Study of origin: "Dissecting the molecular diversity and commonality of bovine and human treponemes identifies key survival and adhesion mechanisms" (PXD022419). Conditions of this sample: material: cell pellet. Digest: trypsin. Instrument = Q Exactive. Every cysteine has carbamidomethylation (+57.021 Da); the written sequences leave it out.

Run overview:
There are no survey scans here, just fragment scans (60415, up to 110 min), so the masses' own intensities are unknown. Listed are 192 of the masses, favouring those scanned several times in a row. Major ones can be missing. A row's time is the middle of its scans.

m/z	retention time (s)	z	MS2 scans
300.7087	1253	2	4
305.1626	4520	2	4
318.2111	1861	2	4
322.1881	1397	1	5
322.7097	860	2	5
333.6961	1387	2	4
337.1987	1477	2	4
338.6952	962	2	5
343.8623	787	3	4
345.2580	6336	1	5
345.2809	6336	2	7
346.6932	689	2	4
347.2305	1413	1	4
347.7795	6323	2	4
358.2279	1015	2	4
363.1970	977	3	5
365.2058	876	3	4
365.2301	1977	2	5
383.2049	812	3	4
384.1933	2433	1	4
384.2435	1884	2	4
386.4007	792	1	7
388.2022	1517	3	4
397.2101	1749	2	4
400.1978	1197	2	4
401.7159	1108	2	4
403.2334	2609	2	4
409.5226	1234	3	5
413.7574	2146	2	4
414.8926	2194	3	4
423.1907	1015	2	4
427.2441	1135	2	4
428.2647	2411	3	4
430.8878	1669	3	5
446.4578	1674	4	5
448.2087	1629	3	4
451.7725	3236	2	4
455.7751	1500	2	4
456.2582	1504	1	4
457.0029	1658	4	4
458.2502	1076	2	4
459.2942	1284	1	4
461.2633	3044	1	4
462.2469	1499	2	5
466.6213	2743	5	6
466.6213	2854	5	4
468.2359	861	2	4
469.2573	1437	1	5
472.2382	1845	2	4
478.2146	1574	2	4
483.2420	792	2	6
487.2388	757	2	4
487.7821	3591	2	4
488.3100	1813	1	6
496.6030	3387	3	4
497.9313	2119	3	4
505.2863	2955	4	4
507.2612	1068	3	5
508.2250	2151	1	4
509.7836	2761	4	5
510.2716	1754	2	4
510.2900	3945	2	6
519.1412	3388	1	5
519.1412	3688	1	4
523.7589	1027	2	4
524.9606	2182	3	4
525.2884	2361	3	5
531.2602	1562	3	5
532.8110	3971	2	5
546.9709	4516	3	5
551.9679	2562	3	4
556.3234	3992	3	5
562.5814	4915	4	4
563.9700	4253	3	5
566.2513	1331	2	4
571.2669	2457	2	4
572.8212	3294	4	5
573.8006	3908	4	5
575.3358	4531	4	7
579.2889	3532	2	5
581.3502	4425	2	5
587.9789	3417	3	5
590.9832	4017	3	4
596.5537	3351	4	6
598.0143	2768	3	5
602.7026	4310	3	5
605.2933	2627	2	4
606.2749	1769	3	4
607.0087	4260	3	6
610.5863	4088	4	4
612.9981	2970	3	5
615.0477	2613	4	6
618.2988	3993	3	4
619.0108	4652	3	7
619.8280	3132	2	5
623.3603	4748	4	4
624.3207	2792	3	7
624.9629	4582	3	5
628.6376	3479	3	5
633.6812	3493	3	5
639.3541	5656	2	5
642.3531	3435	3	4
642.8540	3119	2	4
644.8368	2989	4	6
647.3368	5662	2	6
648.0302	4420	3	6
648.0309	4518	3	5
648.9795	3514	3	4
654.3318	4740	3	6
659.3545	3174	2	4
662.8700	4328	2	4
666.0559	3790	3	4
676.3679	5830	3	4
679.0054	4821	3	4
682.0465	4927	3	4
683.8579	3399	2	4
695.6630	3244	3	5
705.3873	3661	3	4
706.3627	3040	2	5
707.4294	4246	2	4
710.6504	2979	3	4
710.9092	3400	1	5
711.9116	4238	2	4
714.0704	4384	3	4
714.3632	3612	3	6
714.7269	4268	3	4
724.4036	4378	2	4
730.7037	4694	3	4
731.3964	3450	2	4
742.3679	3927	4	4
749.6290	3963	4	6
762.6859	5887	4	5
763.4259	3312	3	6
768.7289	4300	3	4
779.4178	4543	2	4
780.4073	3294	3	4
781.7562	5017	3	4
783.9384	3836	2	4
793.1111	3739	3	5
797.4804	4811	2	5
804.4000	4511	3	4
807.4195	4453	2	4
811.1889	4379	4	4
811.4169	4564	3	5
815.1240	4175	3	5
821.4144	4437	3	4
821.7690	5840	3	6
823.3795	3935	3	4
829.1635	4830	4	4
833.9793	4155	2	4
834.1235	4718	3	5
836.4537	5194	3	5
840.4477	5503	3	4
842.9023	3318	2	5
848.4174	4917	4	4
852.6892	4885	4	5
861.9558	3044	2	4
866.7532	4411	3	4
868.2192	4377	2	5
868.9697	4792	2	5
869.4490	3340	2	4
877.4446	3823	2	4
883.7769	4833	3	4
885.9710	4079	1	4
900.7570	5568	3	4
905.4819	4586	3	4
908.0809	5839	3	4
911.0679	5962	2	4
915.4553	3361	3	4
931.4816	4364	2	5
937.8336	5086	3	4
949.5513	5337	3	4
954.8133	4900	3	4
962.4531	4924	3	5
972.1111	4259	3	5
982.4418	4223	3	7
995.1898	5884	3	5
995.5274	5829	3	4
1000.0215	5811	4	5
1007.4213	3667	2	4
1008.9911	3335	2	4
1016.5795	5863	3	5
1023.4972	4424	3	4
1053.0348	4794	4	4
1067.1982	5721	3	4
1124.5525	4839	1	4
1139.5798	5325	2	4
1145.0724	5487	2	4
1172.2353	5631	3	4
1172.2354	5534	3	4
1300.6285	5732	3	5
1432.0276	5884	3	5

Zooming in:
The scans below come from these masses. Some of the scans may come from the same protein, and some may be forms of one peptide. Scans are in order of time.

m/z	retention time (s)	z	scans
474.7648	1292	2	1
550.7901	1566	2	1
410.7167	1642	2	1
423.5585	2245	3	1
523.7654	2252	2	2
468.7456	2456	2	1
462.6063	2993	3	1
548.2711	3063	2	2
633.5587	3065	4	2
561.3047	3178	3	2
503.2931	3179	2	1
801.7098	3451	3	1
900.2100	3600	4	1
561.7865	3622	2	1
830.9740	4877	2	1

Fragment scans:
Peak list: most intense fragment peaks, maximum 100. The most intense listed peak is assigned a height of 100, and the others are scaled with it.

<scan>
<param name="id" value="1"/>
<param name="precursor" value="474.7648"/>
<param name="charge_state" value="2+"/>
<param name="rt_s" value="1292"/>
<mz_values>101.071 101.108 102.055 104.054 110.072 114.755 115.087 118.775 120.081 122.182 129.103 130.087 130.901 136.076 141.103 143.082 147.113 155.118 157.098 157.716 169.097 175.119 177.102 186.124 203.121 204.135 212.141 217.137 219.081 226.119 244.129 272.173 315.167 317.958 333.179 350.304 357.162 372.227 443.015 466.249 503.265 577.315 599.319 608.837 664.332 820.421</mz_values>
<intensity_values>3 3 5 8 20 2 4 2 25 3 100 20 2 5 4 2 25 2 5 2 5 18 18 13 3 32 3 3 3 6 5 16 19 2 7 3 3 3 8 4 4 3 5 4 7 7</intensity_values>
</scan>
Proposed sequence: KGVSMIEGK
Est. probability: 99%
From: Uncharacterized protein (FUT82_14100, A0AAE6IW18, Treponema phagedenis)
Fragment ions: 101.108 is a1+ | 102.055 is imm E | 104.054 is imm M | 129.103 is y1-H2O+ | 130.087 is y1-NH3+ | 147.113 is y1+ | 169.097 is b2-NH3+ | 186.124 is b2+ | 204.135 is y2+ | 226.119 is int(GVS-H2O) | 244.129 is int(GVS) | 315.167 is y3-H2O+ | 333.179 is y3+ | 372.227 is b4+ | 466.249 is precursor-NH3++ | 503.265 is b5+ | 599.319 is b6-NH3+ | 664.332 is y6+ | 820.421 is y8+

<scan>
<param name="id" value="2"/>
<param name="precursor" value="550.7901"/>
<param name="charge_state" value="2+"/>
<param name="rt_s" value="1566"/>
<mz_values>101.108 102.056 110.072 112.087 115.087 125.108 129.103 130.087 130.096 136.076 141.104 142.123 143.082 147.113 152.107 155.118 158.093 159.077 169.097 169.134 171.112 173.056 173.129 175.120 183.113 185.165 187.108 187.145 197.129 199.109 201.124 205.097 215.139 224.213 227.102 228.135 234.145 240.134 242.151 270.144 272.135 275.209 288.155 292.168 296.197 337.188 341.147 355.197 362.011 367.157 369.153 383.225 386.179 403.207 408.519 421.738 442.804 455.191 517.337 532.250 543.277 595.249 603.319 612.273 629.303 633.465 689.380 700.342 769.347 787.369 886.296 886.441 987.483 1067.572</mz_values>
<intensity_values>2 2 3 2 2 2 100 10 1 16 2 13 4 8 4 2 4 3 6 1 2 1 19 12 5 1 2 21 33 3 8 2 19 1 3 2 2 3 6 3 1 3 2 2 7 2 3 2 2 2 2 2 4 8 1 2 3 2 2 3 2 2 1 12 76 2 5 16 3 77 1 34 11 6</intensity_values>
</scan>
Proposed sequence: ITVSAPENNR
Est. probability: 99%
From: HutD family protein (FUT82_07375, A0A0B7GVX5, Treponema phagedenis)
Fragment ions: 102.056 is imm E | 112.087 is imm R-NH3 | 141.104 is int(AP-CO) | 158.093 is y1-NH3+ | 159.077 is int(SA) | 169.097 is int(AP) | 173.129 is int(TV-CO) | 175.120 is y1+ | 183.113 is int(TV-H2O) | 187.108 is int(VS) | 187.145 is a2+ | 197.129 is b2-H2O+ | 199.109 is int(PE-CO) | 201.124 is int(TV) | 215.139 is b2+ | 227.102 is int(PE) | 270.144 is int(TVS-H2O) | 272.135 is y2-NH3+ | 288.155 is int(TVS) | 296.197 is b3-H2O+ | 341.147 is int(PEN) | 355.197 is int(VSAP) | 386.179 is y3-NH3+ | 403.207 is y3+ | 455.191 is int(PENN) | 532.250 is y4+ | 612.273 is y5-NH3+ | 629.303 is y5+ | 700.342 is y6+ | 787.369 is y7+ | 886.441 is y8+ | 987.483 is y9+

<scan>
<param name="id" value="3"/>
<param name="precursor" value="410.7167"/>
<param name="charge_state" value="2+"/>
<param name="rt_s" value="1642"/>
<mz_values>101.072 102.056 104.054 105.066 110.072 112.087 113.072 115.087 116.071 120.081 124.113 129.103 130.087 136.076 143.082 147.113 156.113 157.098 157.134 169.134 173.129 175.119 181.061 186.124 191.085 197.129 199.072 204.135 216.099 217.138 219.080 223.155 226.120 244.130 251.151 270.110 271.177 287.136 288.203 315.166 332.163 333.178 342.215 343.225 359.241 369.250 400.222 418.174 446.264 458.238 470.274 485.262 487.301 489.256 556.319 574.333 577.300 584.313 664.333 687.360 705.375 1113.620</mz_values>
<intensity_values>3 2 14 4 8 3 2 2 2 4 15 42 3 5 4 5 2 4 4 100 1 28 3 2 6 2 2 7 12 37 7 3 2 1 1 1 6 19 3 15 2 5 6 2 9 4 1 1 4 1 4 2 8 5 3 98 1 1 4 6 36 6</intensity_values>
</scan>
Relative to scan 1, the neutral mass is about 128.10 Da lighter. Recurring here: scan 1's y1+, y2+, y3+ and y6+. Shifted by that mass: scan 1's b4+ to 244.130 (b3+ here).
Proposed sequence: GVSMIEGK
Est. probability: 99%
From: Uncharacterized protein (FUT82_14100, A0AAE6IW18, Treponema phagedenis)
Fragment ions: 102.056 is imm E | 104.054 is imm M | 129.103 is a2+ | 130.087 is y1-NH3+ | 147.113 is y1+ | 157.098 is b2+ | 186.124 is y2-H2O+ | 204.135 is y2+ | 226.120 is b3-H2O+ | 244.130 is b3+ | 315.166 is y3-H2O+ | 333.178 is y3+ | 446.264 is y4+ | 577.300 is y5+ | 664.333 is y6+
Probable second peptide in the scan: LMSQALR (2+, m/z 409.73): 175.119 is y1+ | 288.203 is y2+ | 332.163 is b3+ | 359.241 is y3+ | 487.301 is y4+ | 574.333 is y5+ | 705.375 is y6+

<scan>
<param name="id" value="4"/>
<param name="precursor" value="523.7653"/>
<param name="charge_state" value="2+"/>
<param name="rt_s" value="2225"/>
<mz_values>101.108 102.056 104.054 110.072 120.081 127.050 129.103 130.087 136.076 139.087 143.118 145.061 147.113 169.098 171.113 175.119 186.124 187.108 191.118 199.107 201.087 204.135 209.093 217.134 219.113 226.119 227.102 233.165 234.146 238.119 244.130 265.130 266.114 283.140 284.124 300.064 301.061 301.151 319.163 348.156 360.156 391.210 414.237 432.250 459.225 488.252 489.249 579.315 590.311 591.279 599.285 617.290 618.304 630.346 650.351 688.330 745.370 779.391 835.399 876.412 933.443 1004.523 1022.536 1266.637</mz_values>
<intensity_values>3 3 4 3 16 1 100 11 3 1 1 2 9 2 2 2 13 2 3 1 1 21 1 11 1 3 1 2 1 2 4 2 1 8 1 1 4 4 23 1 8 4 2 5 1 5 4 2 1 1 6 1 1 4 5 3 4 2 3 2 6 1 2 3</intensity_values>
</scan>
Proposed sequence: KGDRQEEGK
Est. probability: 40%
From: Uncharacterized protein (HNP76_000352, A0A7W8G758, Treponema ruminis), if the peptide is right
Fragment ions: 101.108 is a1+ | 102.056 is imm E | 129.103 is y1-H2O+ | 130.087 is y1-NH3+ | 147.113 is y1+ | 169.098 is b2-NH3+ | 186.124 is b2+ | 187.108 is y2-NH3+ | 204.135 is y2+ | 283.140 is b3-H2O+ | 284.124 is b3-NH3+ | 301.151 is b3+

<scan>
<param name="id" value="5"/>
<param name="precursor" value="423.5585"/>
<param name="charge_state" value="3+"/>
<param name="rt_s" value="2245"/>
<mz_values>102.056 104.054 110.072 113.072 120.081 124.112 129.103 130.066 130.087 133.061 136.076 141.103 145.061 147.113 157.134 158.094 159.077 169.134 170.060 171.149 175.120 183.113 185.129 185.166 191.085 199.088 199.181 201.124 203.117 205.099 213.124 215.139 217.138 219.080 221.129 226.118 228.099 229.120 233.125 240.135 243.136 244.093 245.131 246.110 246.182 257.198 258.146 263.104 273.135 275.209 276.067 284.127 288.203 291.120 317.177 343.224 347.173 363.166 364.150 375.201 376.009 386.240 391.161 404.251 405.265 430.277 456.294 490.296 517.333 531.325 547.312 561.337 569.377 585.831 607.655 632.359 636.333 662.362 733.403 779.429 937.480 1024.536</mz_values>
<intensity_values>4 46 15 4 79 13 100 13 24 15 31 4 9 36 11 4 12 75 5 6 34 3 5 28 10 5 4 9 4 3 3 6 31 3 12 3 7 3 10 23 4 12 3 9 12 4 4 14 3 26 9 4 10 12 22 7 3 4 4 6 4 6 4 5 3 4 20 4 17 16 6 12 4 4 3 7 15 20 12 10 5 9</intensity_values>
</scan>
Proposed sequence: IMSGTFDLEKK
Est. probability: 99%
From: ABC transporter permease (FUT82_09540, A0A0B7GT25, Treponema phagedenis)
Fragment ions: 102.056 is imm E | 104.054 is imm M | 120.081 is imm F | 129.103 is y1-H2O+ | 130.087 is y1-NH3+ | 147.113 is y1+ | 217.138 is a2+ | 228.099 is int(SGT-H2O) | 245.131 is b2+ | 246.110 is int(SGT) | 257.198 is y2-H2O+ | 275.209 is y2+ | 364.150 is int(TFD) | 386.240 is y3-H2O+ | 404.251 is y3+ | 517.333 is y4+ | 632.359 is y5+ | 779.429 is y6+ | 1024.536 is y9+

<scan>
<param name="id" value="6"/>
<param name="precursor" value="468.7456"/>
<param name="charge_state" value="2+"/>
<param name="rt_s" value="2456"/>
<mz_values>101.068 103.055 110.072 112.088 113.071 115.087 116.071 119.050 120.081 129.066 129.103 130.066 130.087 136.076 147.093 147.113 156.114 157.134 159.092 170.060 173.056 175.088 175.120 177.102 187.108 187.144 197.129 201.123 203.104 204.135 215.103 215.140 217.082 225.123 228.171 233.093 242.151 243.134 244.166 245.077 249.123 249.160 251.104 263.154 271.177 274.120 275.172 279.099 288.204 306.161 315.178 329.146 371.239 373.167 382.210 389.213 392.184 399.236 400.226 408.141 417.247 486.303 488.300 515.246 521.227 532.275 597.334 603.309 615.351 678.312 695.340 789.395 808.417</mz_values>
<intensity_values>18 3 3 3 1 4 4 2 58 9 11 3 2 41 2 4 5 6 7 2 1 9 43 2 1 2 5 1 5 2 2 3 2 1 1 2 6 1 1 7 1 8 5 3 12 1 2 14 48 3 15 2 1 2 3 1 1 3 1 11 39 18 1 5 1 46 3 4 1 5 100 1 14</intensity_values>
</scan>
Proposed sequence: GAIYDELR
Est. probability: 99%
From: RNA polymerase sigma factor WhiG (whiG, A0A0B7GXP6, Treponema phagedenis)
Fragment ions: 112.088 is imm R-NH3 | 129.066 is b2+ | 136.076 is imm Y | 175.120 is y1+ | 215.140 is int(EL-CO) | 217.082 is int(DE-CO) | 225.123 is int(EL-H2O) | 242.151 is b3+ | 243.134 is int(EL) | 245.077 is int(DE) | 251.104 is int(YD-CO) | 271.177 is y2-NH3+ | 279.099 is int(YD) | 288.204 is y2+ | 392.184 is int(IYD) | 399.236 is y3-H2O+ | 408.141 is int(YDE) | 417.247 is y3+ | 515.246 is y4-NH3+ | 521.227 is int(IYDE) | 532.275 is y4+ | 678.312 is y5-NH3+ | 695.340 is y5+ | 808.417 is y6+

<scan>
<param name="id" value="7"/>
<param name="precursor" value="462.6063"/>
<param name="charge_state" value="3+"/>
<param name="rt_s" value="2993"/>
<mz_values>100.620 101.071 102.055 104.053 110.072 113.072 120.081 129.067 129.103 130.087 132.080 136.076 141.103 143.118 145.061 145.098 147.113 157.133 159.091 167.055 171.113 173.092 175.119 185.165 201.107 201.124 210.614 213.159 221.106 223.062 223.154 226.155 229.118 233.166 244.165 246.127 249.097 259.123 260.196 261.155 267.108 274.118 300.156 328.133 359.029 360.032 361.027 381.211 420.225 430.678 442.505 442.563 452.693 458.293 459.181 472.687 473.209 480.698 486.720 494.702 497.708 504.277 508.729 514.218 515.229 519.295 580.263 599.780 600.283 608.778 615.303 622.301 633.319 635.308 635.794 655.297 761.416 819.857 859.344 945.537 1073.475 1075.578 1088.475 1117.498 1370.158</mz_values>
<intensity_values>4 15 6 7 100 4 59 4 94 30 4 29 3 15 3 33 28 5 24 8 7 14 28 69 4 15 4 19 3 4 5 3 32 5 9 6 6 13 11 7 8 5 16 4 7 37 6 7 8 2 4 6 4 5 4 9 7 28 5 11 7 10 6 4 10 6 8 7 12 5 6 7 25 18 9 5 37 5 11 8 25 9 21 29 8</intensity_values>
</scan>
Proposed sequence: VIVEAIKELSER
Est. probability: 90%
From: RNA polymerase sigma factor WhiG (whiG, A0A0B7GXP6, Treponema phagedenis)
Fragment ions: 102.055 is imm E | 175.119 is y1+ | 185.165 is a2+ | 213.159 is b2+ | 381.211 is y6++ | 504.277 is y4+ | 633.319 is y5+ | 761.416 is y6+ | 945.537 is y8+

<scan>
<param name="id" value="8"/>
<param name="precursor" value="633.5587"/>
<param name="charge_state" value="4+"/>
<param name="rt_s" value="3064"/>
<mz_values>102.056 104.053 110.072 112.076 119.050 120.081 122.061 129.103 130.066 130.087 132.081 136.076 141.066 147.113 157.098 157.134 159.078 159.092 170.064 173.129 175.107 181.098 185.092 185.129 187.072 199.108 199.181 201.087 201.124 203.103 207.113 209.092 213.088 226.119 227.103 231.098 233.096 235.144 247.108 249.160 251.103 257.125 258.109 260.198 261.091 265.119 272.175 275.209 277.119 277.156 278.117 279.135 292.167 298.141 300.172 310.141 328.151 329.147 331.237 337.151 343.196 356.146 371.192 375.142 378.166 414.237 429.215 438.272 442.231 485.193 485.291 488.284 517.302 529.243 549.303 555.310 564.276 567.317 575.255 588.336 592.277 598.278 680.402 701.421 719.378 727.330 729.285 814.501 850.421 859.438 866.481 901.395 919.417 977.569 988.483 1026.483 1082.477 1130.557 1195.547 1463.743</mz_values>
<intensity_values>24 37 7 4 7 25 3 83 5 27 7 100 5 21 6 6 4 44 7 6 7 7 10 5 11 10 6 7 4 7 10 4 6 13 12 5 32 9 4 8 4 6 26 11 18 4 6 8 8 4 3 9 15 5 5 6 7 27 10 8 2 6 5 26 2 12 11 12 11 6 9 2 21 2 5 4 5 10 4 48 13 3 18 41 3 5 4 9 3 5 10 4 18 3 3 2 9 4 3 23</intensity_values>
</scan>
Proposed sequence: METTSFENKPEEELWLEYKK
Est. probability: 90%
From: RNA polymerase sigma factor WhiG (whiG, A0A0B7GXP6, Treponema phagedenis)
Fragment ions: 102.056 is imm E | 104.053 is imm M | 120.081 is imm F | 129.103 is y1-H2O+ | 130.087 is y1-NH3+ | 136.076 is imm Y | 147.113 is y1+ | 159.092 is imm W | 233.096 is a2+ | 261.091 is b2+ | 275.209 is y2+ | 356.146 is int(PEE) | 429.215 is int(ELW) | 438.272 is y3+ | 485.193 is int(PEEE) | 549.303 is y4-H2O+ | 567.317 is y4+ | 598.278 is int(PEEEL) | 680.402 is y5+ | 866.481 is y6+ | 1463.743 is y11+
Probable second peptide in the scan: ADKNYPTEYLIAGEAIK (3+, m/z 632.66): 187.072 is b2+ | 260.198 is y2+ | 331.237 is y3+ | 517.302 is y5+ | 588.336 is y6+ | 592.277 is b5+ | 701.421 is y7+ | 814.501 is y8+ | 919.417 is b8+ | 977.569 is y9+ | 1082.477 is b9+

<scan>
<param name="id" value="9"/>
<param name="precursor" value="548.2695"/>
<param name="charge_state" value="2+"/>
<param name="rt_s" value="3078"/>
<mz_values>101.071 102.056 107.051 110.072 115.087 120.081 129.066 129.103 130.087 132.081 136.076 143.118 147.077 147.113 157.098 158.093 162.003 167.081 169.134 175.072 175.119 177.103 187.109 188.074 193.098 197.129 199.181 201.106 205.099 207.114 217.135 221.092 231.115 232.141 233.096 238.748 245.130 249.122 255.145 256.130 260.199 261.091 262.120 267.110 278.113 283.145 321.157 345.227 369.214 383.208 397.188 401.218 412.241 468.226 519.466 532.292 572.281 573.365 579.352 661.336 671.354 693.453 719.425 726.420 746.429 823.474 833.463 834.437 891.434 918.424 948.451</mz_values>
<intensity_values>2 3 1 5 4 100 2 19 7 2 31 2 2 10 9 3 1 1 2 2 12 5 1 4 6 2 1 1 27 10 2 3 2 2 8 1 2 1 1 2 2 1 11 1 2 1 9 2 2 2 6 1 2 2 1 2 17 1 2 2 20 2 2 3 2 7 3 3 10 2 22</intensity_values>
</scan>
Proposed sequence: FGGYVSFYR
Est. probability: 99%
From: ABC transporter permease (FUT82_09540, A0A0B7GT25, Treponema phagedenis)
Fragment ions: 120.081 is imm F | 136.076 is imm Y | 158.093 is y1-NH3+ | 175.119 is y1+ | 177.103 is a2+ | 187.109 is int(VS) | 193.098 is int(GY-CO) | 205.099 is b2+ | 221.092 is int(GY) | 262.120 is b3+ | 278.113 is int(GGY) | 321.157 is y2-NH3+ | 468.226 is y3-NH3+ | 572.281 is y4+ | 671.354 is y5+ | 891.434 is y7+ | 948.451 is y8+

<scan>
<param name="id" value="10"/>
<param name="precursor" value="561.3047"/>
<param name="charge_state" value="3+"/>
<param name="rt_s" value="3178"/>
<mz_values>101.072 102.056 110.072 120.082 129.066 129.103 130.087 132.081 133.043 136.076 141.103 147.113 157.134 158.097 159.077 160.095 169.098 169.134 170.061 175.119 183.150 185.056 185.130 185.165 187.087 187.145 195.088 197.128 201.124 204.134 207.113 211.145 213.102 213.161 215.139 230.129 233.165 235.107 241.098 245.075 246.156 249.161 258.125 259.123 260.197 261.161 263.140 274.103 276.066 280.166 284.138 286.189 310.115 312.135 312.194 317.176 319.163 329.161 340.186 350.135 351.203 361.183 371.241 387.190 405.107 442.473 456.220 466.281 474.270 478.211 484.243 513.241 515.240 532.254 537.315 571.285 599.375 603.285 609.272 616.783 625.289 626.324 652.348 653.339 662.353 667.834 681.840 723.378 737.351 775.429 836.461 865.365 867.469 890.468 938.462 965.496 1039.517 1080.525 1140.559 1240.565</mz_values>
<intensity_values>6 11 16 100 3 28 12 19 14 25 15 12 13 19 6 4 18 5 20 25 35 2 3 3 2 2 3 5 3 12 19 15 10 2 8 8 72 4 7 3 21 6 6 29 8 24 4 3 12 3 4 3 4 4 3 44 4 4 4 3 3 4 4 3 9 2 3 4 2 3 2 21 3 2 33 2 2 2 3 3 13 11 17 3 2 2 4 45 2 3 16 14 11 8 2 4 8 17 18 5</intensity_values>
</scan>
Proposed sequence: FIAPLTGDLQIGHDGK
Est. probability: 99%
From: HutD family protein (FUT82_07375, A0A0B7GVX5, Treponema phagedenis)
Fragment ions: 101.072 is imm Q | 110.072 is imm H | 120.082 is imm F | 129.103 is y1-H2O+ | 130.087 is y1-NH3+ | 147.113 is y1+ | 204.134 is y2+ | 233.165 is a2+ | 261.161 is b2+ | 274.103 is int(TGD) | 310.115 is int(GHD) | 312.194 is int(PLT) | 319.163 is y3+ | 387.190 is int(LTGD) | 456.220 is y4+ | 484.243 is int(PLTGD) | 513.241 is y5+ | 626.324 is y6+ | 737.351 is y7-NH3+ | 867.469 is y8+ | 1039.517 is y10+ | 1140.559 is y11+
Probable second peptide in the scan: WAALCDEIADAYKR (3+, m/z 561.27): 175.119 is y1+ | 258.125 is b2+ | 329.161 is b3+ | 466.281 is y3+ | 537.315 is y4+ | 723.378 is y6+ | 836.461 is y7+ | 1080.525 is y9+ | 1240.565 is y10+

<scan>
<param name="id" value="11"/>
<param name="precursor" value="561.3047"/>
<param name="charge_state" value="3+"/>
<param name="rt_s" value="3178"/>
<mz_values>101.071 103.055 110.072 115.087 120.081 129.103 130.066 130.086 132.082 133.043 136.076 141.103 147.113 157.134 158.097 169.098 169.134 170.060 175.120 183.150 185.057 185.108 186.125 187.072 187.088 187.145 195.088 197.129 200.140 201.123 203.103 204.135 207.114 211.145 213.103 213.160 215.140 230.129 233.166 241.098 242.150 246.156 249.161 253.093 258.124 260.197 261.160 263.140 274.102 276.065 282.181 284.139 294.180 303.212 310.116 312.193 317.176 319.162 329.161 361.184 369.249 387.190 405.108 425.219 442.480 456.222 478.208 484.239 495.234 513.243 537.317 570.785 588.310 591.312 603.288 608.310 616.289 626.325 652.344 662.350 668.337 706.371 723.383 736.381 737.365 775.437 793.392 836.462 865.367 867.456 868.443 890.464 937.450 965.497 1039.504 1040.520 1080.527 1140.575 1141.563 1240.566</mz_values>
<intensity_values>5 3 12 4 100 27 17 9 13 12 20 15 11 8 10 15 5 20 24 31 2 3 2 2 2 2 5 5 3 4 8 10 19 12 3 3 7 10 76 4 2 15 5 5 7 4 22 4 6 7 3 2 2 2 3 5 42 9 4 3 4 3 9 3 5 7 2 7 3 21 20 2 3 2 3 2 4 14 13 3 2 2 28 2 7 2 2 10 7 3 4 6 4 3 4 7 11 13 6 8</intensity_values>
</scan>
Same precursor as scan 10 and at about the same time. Shared peaks include that scan's b2+, y1+, y2+, y3+, y4+, y5+, y6+ and y11+.
Proposed sequence: FIAPLTGDLQIGHDGK
Est. probability: 99%
From: HutD family protein (FUT82_07375, A0A0B7GVX5, Treponema phagedenis)
Fragment ions: 101.071 is imm Q | 110.072 is imm H | 120.081 is imm F | 129.103 is y1-H2O+ | 130.086 is y1-NH3+ | 147.113 is y1+ | 186.125 is y2-H2O+ | 204.135 is y2+ | 233.166 is a2+ | 261.160 is b2+ | 274.102 is int(TGD) | 282.181 is int(IAP) | 294.180 is int(PLT-H2O) | 310.116 is int(GHD) | 312.193 is int(PLT) | 319.162 is y3+ | 387.190 is int(LTGD) | 456.222 is y4+ | 484.239 is int(PLTGD) | 495.234 is y5-H2O+ | 513.243 is y5+ | 570.785 is y11++ | 626.325 is y6+ | 736.381 is y7-H2O+ | 737.365 is y7-NH3+ | 1140.575 is y11+
Probable second peptide in the scan: WAALCDEIADAYKR (3+, m/z 561.27): 175.120 is y1+ | 258.124 is b2+ | 303.212 is y2+ | 329.161 is b3+ | 537.317 is y4+ | 652.344 is y5+ | 723.383 is y6+ | 836.462 is y7+ | 1240.566 is y10+

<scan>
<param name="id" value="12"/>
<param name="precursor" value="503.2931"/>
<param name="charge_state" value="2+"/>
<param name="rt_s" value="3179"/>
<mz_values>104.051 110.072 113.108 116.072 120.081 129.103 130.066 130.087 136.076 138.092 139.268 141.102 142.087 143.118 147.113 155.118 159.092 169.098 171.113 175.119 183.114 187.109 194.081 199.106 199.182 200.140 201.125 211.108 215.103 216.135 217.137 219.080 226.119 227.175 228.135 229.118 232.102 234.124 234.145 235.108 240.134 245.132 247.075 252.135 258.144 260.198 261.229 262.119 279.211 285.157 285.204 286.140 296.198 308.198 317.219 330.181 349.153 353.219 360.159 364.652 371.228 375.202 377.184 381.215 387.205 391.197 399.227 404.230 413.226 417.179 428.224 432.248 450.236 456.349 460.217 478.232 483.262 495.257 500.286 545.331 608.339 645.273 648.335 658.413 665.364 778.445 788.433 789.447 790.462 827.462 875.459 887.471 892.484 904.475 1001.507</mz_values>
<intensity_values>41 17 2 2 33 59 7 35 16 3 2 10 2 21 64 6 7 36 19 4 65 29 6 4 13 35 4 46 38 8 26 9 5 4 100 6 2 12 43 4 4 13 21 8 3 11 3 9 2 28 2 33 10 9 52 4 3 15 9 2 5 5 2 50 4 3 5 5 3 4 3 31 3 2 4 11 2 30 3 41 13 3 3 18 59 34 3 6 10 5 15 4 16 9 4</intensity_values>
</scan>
Proposed sequence: LNLGLNFSK
Est. probability: 99%
From: Uncharacterized protein (FUT82_14100, A0AAE6IW18, Treponema phagedenis)
Fragment ions: 120.081 is imm F | 129.103 is y1-H2O+ | 130.087 is y1-NH3+ | 147.113 is y1+ | 200.140 is a2+ | 211.108 is b2-NH3+ | 216.135 is y2-H2O+ | 228.135 is b2+ | 234.145 is y2+ | 285.157 is int(NLG) | 349.153 is int(NFS) | 375.202 is int(LNF) | 381.215 is y3+ | 478.232 is y4-NH3+ | 495.257 is y4+ | 608.339 is y5+ | 648.335 is y6-NH3+ | 665.364 is y6+ | 778.445 is y7+ | 875.459 is y8-NH3+ | 892.484 is y8+

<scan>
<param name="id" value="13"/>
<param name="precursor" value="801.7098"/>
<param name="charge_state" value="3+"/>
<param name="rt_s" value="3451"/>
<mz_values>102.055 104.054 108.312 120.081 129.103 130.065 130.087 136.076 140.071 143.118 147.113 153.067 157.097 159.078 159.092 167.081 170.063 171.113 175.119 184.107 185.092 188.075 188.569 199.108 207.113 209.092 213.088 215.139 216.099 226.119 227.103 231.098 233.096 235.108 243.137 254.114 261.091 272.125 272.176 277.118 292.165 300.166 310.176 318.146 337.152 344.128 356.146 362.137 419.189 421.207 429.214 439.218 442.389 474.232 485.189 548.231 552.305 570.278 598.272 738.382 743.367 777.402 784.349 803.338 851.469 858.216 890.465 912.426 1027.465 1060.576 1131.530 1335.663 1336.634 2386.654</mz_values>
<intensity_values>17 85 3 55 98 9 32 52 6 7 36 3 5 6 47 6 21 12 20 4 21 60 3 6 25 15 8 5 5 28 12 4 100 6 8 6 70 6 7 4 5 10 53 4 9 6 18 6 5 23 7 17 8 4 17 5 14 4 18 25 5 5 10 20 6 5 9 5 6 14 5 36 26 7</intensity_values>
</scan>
Relative to scan 8, the neutral mass is about 128.10 Da lighter. Shared peaks include that scan's b2+ and y1+. Moved by the same mass: that scan's y3+ to 310.176 (y2+ here), y4+ to 439.218 (y3+ here), y5+ to 552.305 (y4+ here), y6+ to 738.382 (y5+ here), y11+ to 1335.663 (y10+ here).
Proposed sequence: METTSFENKPEEELWLEYK
Est. probability: 99%
From: RNA polymerase sigma factor WhiG (whiG, A0A0B7GXP6, Treponema phagedenis)
Fragment ions: 102.055 is imm E | 104.054 is imm M | 120.081 is imm F | 129.103 is y1-H2O+ | 130.087 is y1-NH3+ | 136.076 is imm Y | 147.113 is y1+ | 159.092 is imm W | 199.108 is int(PE-CO) | 207.113 is int(SF-CO) | 209.092 is int(PE-H2O) | 213.088 is int(ET-H2O) | 215.139 is int(EL-CO) | 227.103 is int(PE) | 231.098 is int(ET) | 233.096 is a2+ | 235.108 is int(SF) | 243.137 is int(EL) | 261.091 is b2+ | 277.118 is int(FE) | 292.165 is y2-H2O+ | 310.176 is y2+ | 344.128 is b3-H2O+ | 356.146 is int(PEE) | 362.137 is b3+ | 421.207 is y3-H2O+ | 429.214 is int(ELW) | 439.218 is y3+ | 485.189 is int(PEEE) | 552.305 is y4+ | 598.272 is int(PEEEL) | 738.382 is y5+ | 784.349 is int(PEEELW) | 851.469 is y6+ | 1335.663 is y10+

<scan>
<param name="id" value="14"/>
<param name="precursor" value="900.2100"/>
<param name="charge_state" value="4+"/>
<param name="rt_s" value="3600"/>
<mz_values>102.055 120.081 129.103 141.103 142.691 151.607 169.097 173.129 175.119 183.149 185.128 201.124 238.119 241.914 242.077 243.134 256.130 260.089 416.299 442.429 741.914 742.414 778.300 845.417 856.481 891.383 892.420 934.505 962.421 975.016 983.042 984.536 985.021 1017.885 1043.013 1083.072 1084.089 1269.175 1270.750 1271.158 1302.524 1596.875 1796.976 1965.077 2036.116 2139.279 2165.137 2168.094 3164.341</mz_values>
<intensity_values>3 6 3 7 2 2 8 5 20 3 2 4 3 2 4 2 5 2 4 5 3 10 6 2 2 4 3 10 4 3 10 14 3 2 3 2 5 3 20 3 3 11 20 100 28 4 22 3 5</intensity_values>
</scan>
Proposed sequence: FGGEDSGQIAVGDSIEAPASLNPDVIVEREEIKR
Est. probability: 90%
From: RNA polymerase sigma factor WhiG (whiG, A0A0B7GXP6, Treponema phagedenis)
Fragment ions: 102.055 is imm E | 120.081 is imm F | 141.103 is int(AP-CO) | 169.097 is int(AP) | 173.129 is int(SI-CO) | 175.119 is y1+ | 185.128 is int(IA) | 201.124 is int(SI) | 238.119 is int(PAS-H2O) | 242.077 is int(DSG-H2O) | 243.134 is int(IE) | 256.130 is int(PAS) | 260.089 is int(DSG) | 416.299 is y3+ | 741.914 is y12++ | 778.300 is b8+ | 891.383 is b9+ | 934.505 is y16++ | 962.421 is b10+ | 983.042 is y17++ | 1083.072 is y19++ | 1269.175 is y23++ | 1270.750 is y10+ | 1596.875 is y13+ | 1796.976 is y15+ | 1965.077 is y17+ | 2036.116 is y18+ | 2165.137 is y19+

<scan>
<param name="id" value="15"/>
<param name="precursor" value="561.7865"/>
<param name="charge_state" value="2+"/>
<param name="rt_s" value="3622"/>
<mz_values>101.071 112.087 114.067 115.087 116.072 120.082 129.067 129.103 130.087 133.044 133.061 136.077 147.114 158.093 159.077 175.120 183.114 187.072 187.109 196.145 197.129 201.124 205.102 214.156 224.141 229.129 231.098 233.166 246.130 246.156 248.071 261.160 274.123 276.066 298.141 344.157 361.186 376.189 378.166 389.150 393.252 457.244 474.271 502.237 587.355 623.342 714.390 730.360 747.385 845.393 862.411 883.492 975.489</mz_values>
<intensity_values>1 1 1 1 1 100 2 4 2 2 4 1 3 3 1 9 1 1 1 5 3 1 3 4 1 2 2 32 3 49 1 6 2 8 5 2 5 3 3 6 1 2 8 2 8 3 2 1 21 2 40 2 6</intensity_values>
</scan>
Proposed sequence: FLDCLLDAR
Est. probability: 99%
From: Uncharacterized protein (FUT82_14100, A0AAE6IW18, Treponema phagedenis)
Fragment ions: 112.087 is imm R-NH3 | 120.082 is imm F | 133.044 is imm C(cam) | 158.093 is y1-NH3+ | 159.077 is int(DA-CO) | 175.120 is y1+ | 187.072 is int(DA) | 229.129 is y2-NH3+ | 233.166 is a2+ | 246.130 is int(CL-CO) | 246.156 is y2+ | 248.071 is int(DC-CO) | 261.160 is b2+ | 274.123 is int(CL) | 276.066 is int(DC) | 344.157 is y3-NH3+ | 361.186 is y3+ | 376.189 is b3+ | 389.150 is int(LDC) | 457.244 is y4-NH3+ | 474.271 is y4+ | 502.237 is int(LDCL) | 587.355 is y5+ | 730.360 is y6-NH3+ | 747.385 is y6+ | 845.393 is y7-NH3+ | 862.411 is y7+ | 975.489 is y8+

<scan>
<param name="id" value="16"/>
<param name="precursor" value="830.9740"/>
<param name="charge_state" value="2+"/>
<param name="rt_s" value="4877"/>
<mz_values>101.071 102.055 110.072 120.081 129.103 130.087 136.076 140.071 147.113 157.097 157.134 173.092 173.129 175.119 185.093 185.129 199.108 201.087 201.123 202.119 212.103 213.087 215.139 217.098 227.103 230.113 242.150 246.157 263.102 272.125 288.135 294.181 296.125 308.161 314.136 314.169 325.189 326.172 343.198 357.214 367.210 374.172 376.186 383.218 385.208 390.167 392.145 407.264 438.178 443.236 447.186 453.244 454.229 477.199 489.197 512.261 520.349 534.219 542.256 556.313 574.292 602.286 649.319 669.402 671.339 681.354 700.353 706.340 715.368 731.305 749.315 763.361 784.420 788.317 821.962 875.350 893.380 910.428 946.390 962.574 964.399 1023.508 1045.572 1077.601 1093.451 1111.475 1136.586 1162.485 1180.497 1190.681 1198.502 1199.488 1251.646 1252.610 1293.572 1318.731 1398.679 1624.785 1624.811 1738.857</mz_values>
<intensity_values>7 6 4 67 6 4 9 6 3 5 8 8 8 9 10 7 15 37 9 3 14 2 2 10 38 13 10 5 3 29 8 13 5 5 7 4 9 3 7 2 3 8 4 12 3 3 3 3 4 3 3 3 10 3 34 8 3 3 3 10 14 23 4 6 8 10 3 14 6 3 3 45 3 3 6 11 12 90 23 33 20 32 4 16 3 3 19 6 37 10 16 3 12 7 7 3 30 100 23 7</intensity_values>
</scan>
Proposed sequence: QTIQLDPMTLLIFK
Est. probability: 99%
From: HutD family protein (FUT82_07375, A0A0B7GVX5, Treponema phagedenis)
Fragment ions: 101.071 is a1+ | 120.081 is imm F | 129.103 is y1-H2O+ | 130.087 is y1-NH3+ | 147.113 is y1+ | 202.119 is a2+ | 212.103 is b2-H2O+ | 213.087 is b2-NH3+ | 230.113 is b2+ | 294.181 is y2+ | 325.189 is b3-H2O+ | 326.172 is b3-NH3+ | 343.198 is b3+ | 407.264 is y3+ | 453.244 is b4-H2O+ | 454.229 is b4-NH3+ | 520.349 is y4+ | 556.313 is int(PMTLL) | 669.402 is int(PMTLLI) | 681.354 is b6-H2O+ | 821.962 is precursor-H2O++ | 910.428 is b8-NH3+ | 962.574 is y8+ | 1077.601 is y9+ | 1190.681 is y10+
Probable second peptide in the scan: SPEYGSQGSAFSIAEAIPEFDLIFGGHEHAR (4+, m/z 830.65): 175.119 is y1+ | 185.093 is b2+ | 246.157 is y2+ | 314.136 is b3+ | 383.218 is y3+ | 477.199 is b4+ | 512.261 is y4+ | 534.219 is b5+ | 649.319 is y5+ | 706.340 is y6+ | 749.315 is b7+ | 763.361 is y7+ | 964.399 is b10+ | 1023.508 is y9+ | 1111.475 is b11+ | 1198.502 is b12+ | 1624.785 is y14+

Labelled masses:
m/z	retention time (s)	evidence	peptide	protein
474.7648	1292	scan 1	KGVSMIEGK	Uncharacterized protein (A0AAE6IW18)
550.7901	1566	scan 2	ITVSAPENNR	HutD family protein (A0A0B7GVX5)
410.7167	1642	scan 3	GVSMIEGK	Uncharacterized protein (A0AAE6IW18)
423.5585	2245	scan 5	IMSGTFDLEKK	ABC transporter permease (A0A0B7GT25)
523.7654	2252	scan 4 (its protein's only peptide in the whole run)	KGDRQEEGK (only a guess)	Uncharacterized protein (A0A7W8G758), if the peptide is right (rests on one peptide)
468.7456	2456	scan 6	GAIYDELR	whiG
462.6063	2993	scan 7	VIVEAIKELSER	whiG
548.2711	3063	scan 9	FGGYVSFYR	ABC transporter permease (A0A0B7GT25)
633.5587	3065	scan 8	METTSFENKPEEELWLEYKK	whiG
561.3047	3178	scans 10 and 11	FIAPLTGDLQIGHDGK	HutD family protein (A0A0B7GVX5)
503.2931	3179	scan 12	LNLGLNFSK	Uncharacterized protein (A0AAE6IW18)
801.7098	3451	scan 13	METTSFENKPEEELWLEYK	whiG
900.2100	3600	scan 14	FGGEDSGQIAVGDSIEAPASLNPDVIVEREEIKR	whiG
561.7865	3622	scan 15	FLDCLLDAR	Uncharacterized protein (A0AAE6IW18)
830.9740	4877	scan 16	QTIQLDPMTLLIFK	HutD family protein (A0A0B7GVX5)

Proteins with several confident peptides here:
- Scans 1, 3, 12 and 15: 4 peptides of Uncharacterized protein (FUT82_14100, A0AAE6IW18, Treponema phagedenis). These scans cover residues 41-49, 361-369 and 379-387 of its 394 residues.
- Scans 2, 10, 11 and 16: 3 peptides of HutD family protein (FUT82_07375, A0A0B7GVX5, Treponema phagedenis). These scans cover residues 63-78 and 152-175 of its 203 residues.
- Scans 5 and 9: 2 peptides of ABC transporter permease (FUT82_09540, A0A0B7GT25, Treponema phagedenis). These scans cover residues 84-92 and 132-142 of its 427 residues.
- Scans 6, 7, 8, 13 and 14: 5 peptides of RNA polymerase sigma factor WhiG (whiG, A0A0B7GXP6, Treponema phagedenis). These scans cover residues 1-20, 91-98 and 165-210 of its 262 residues.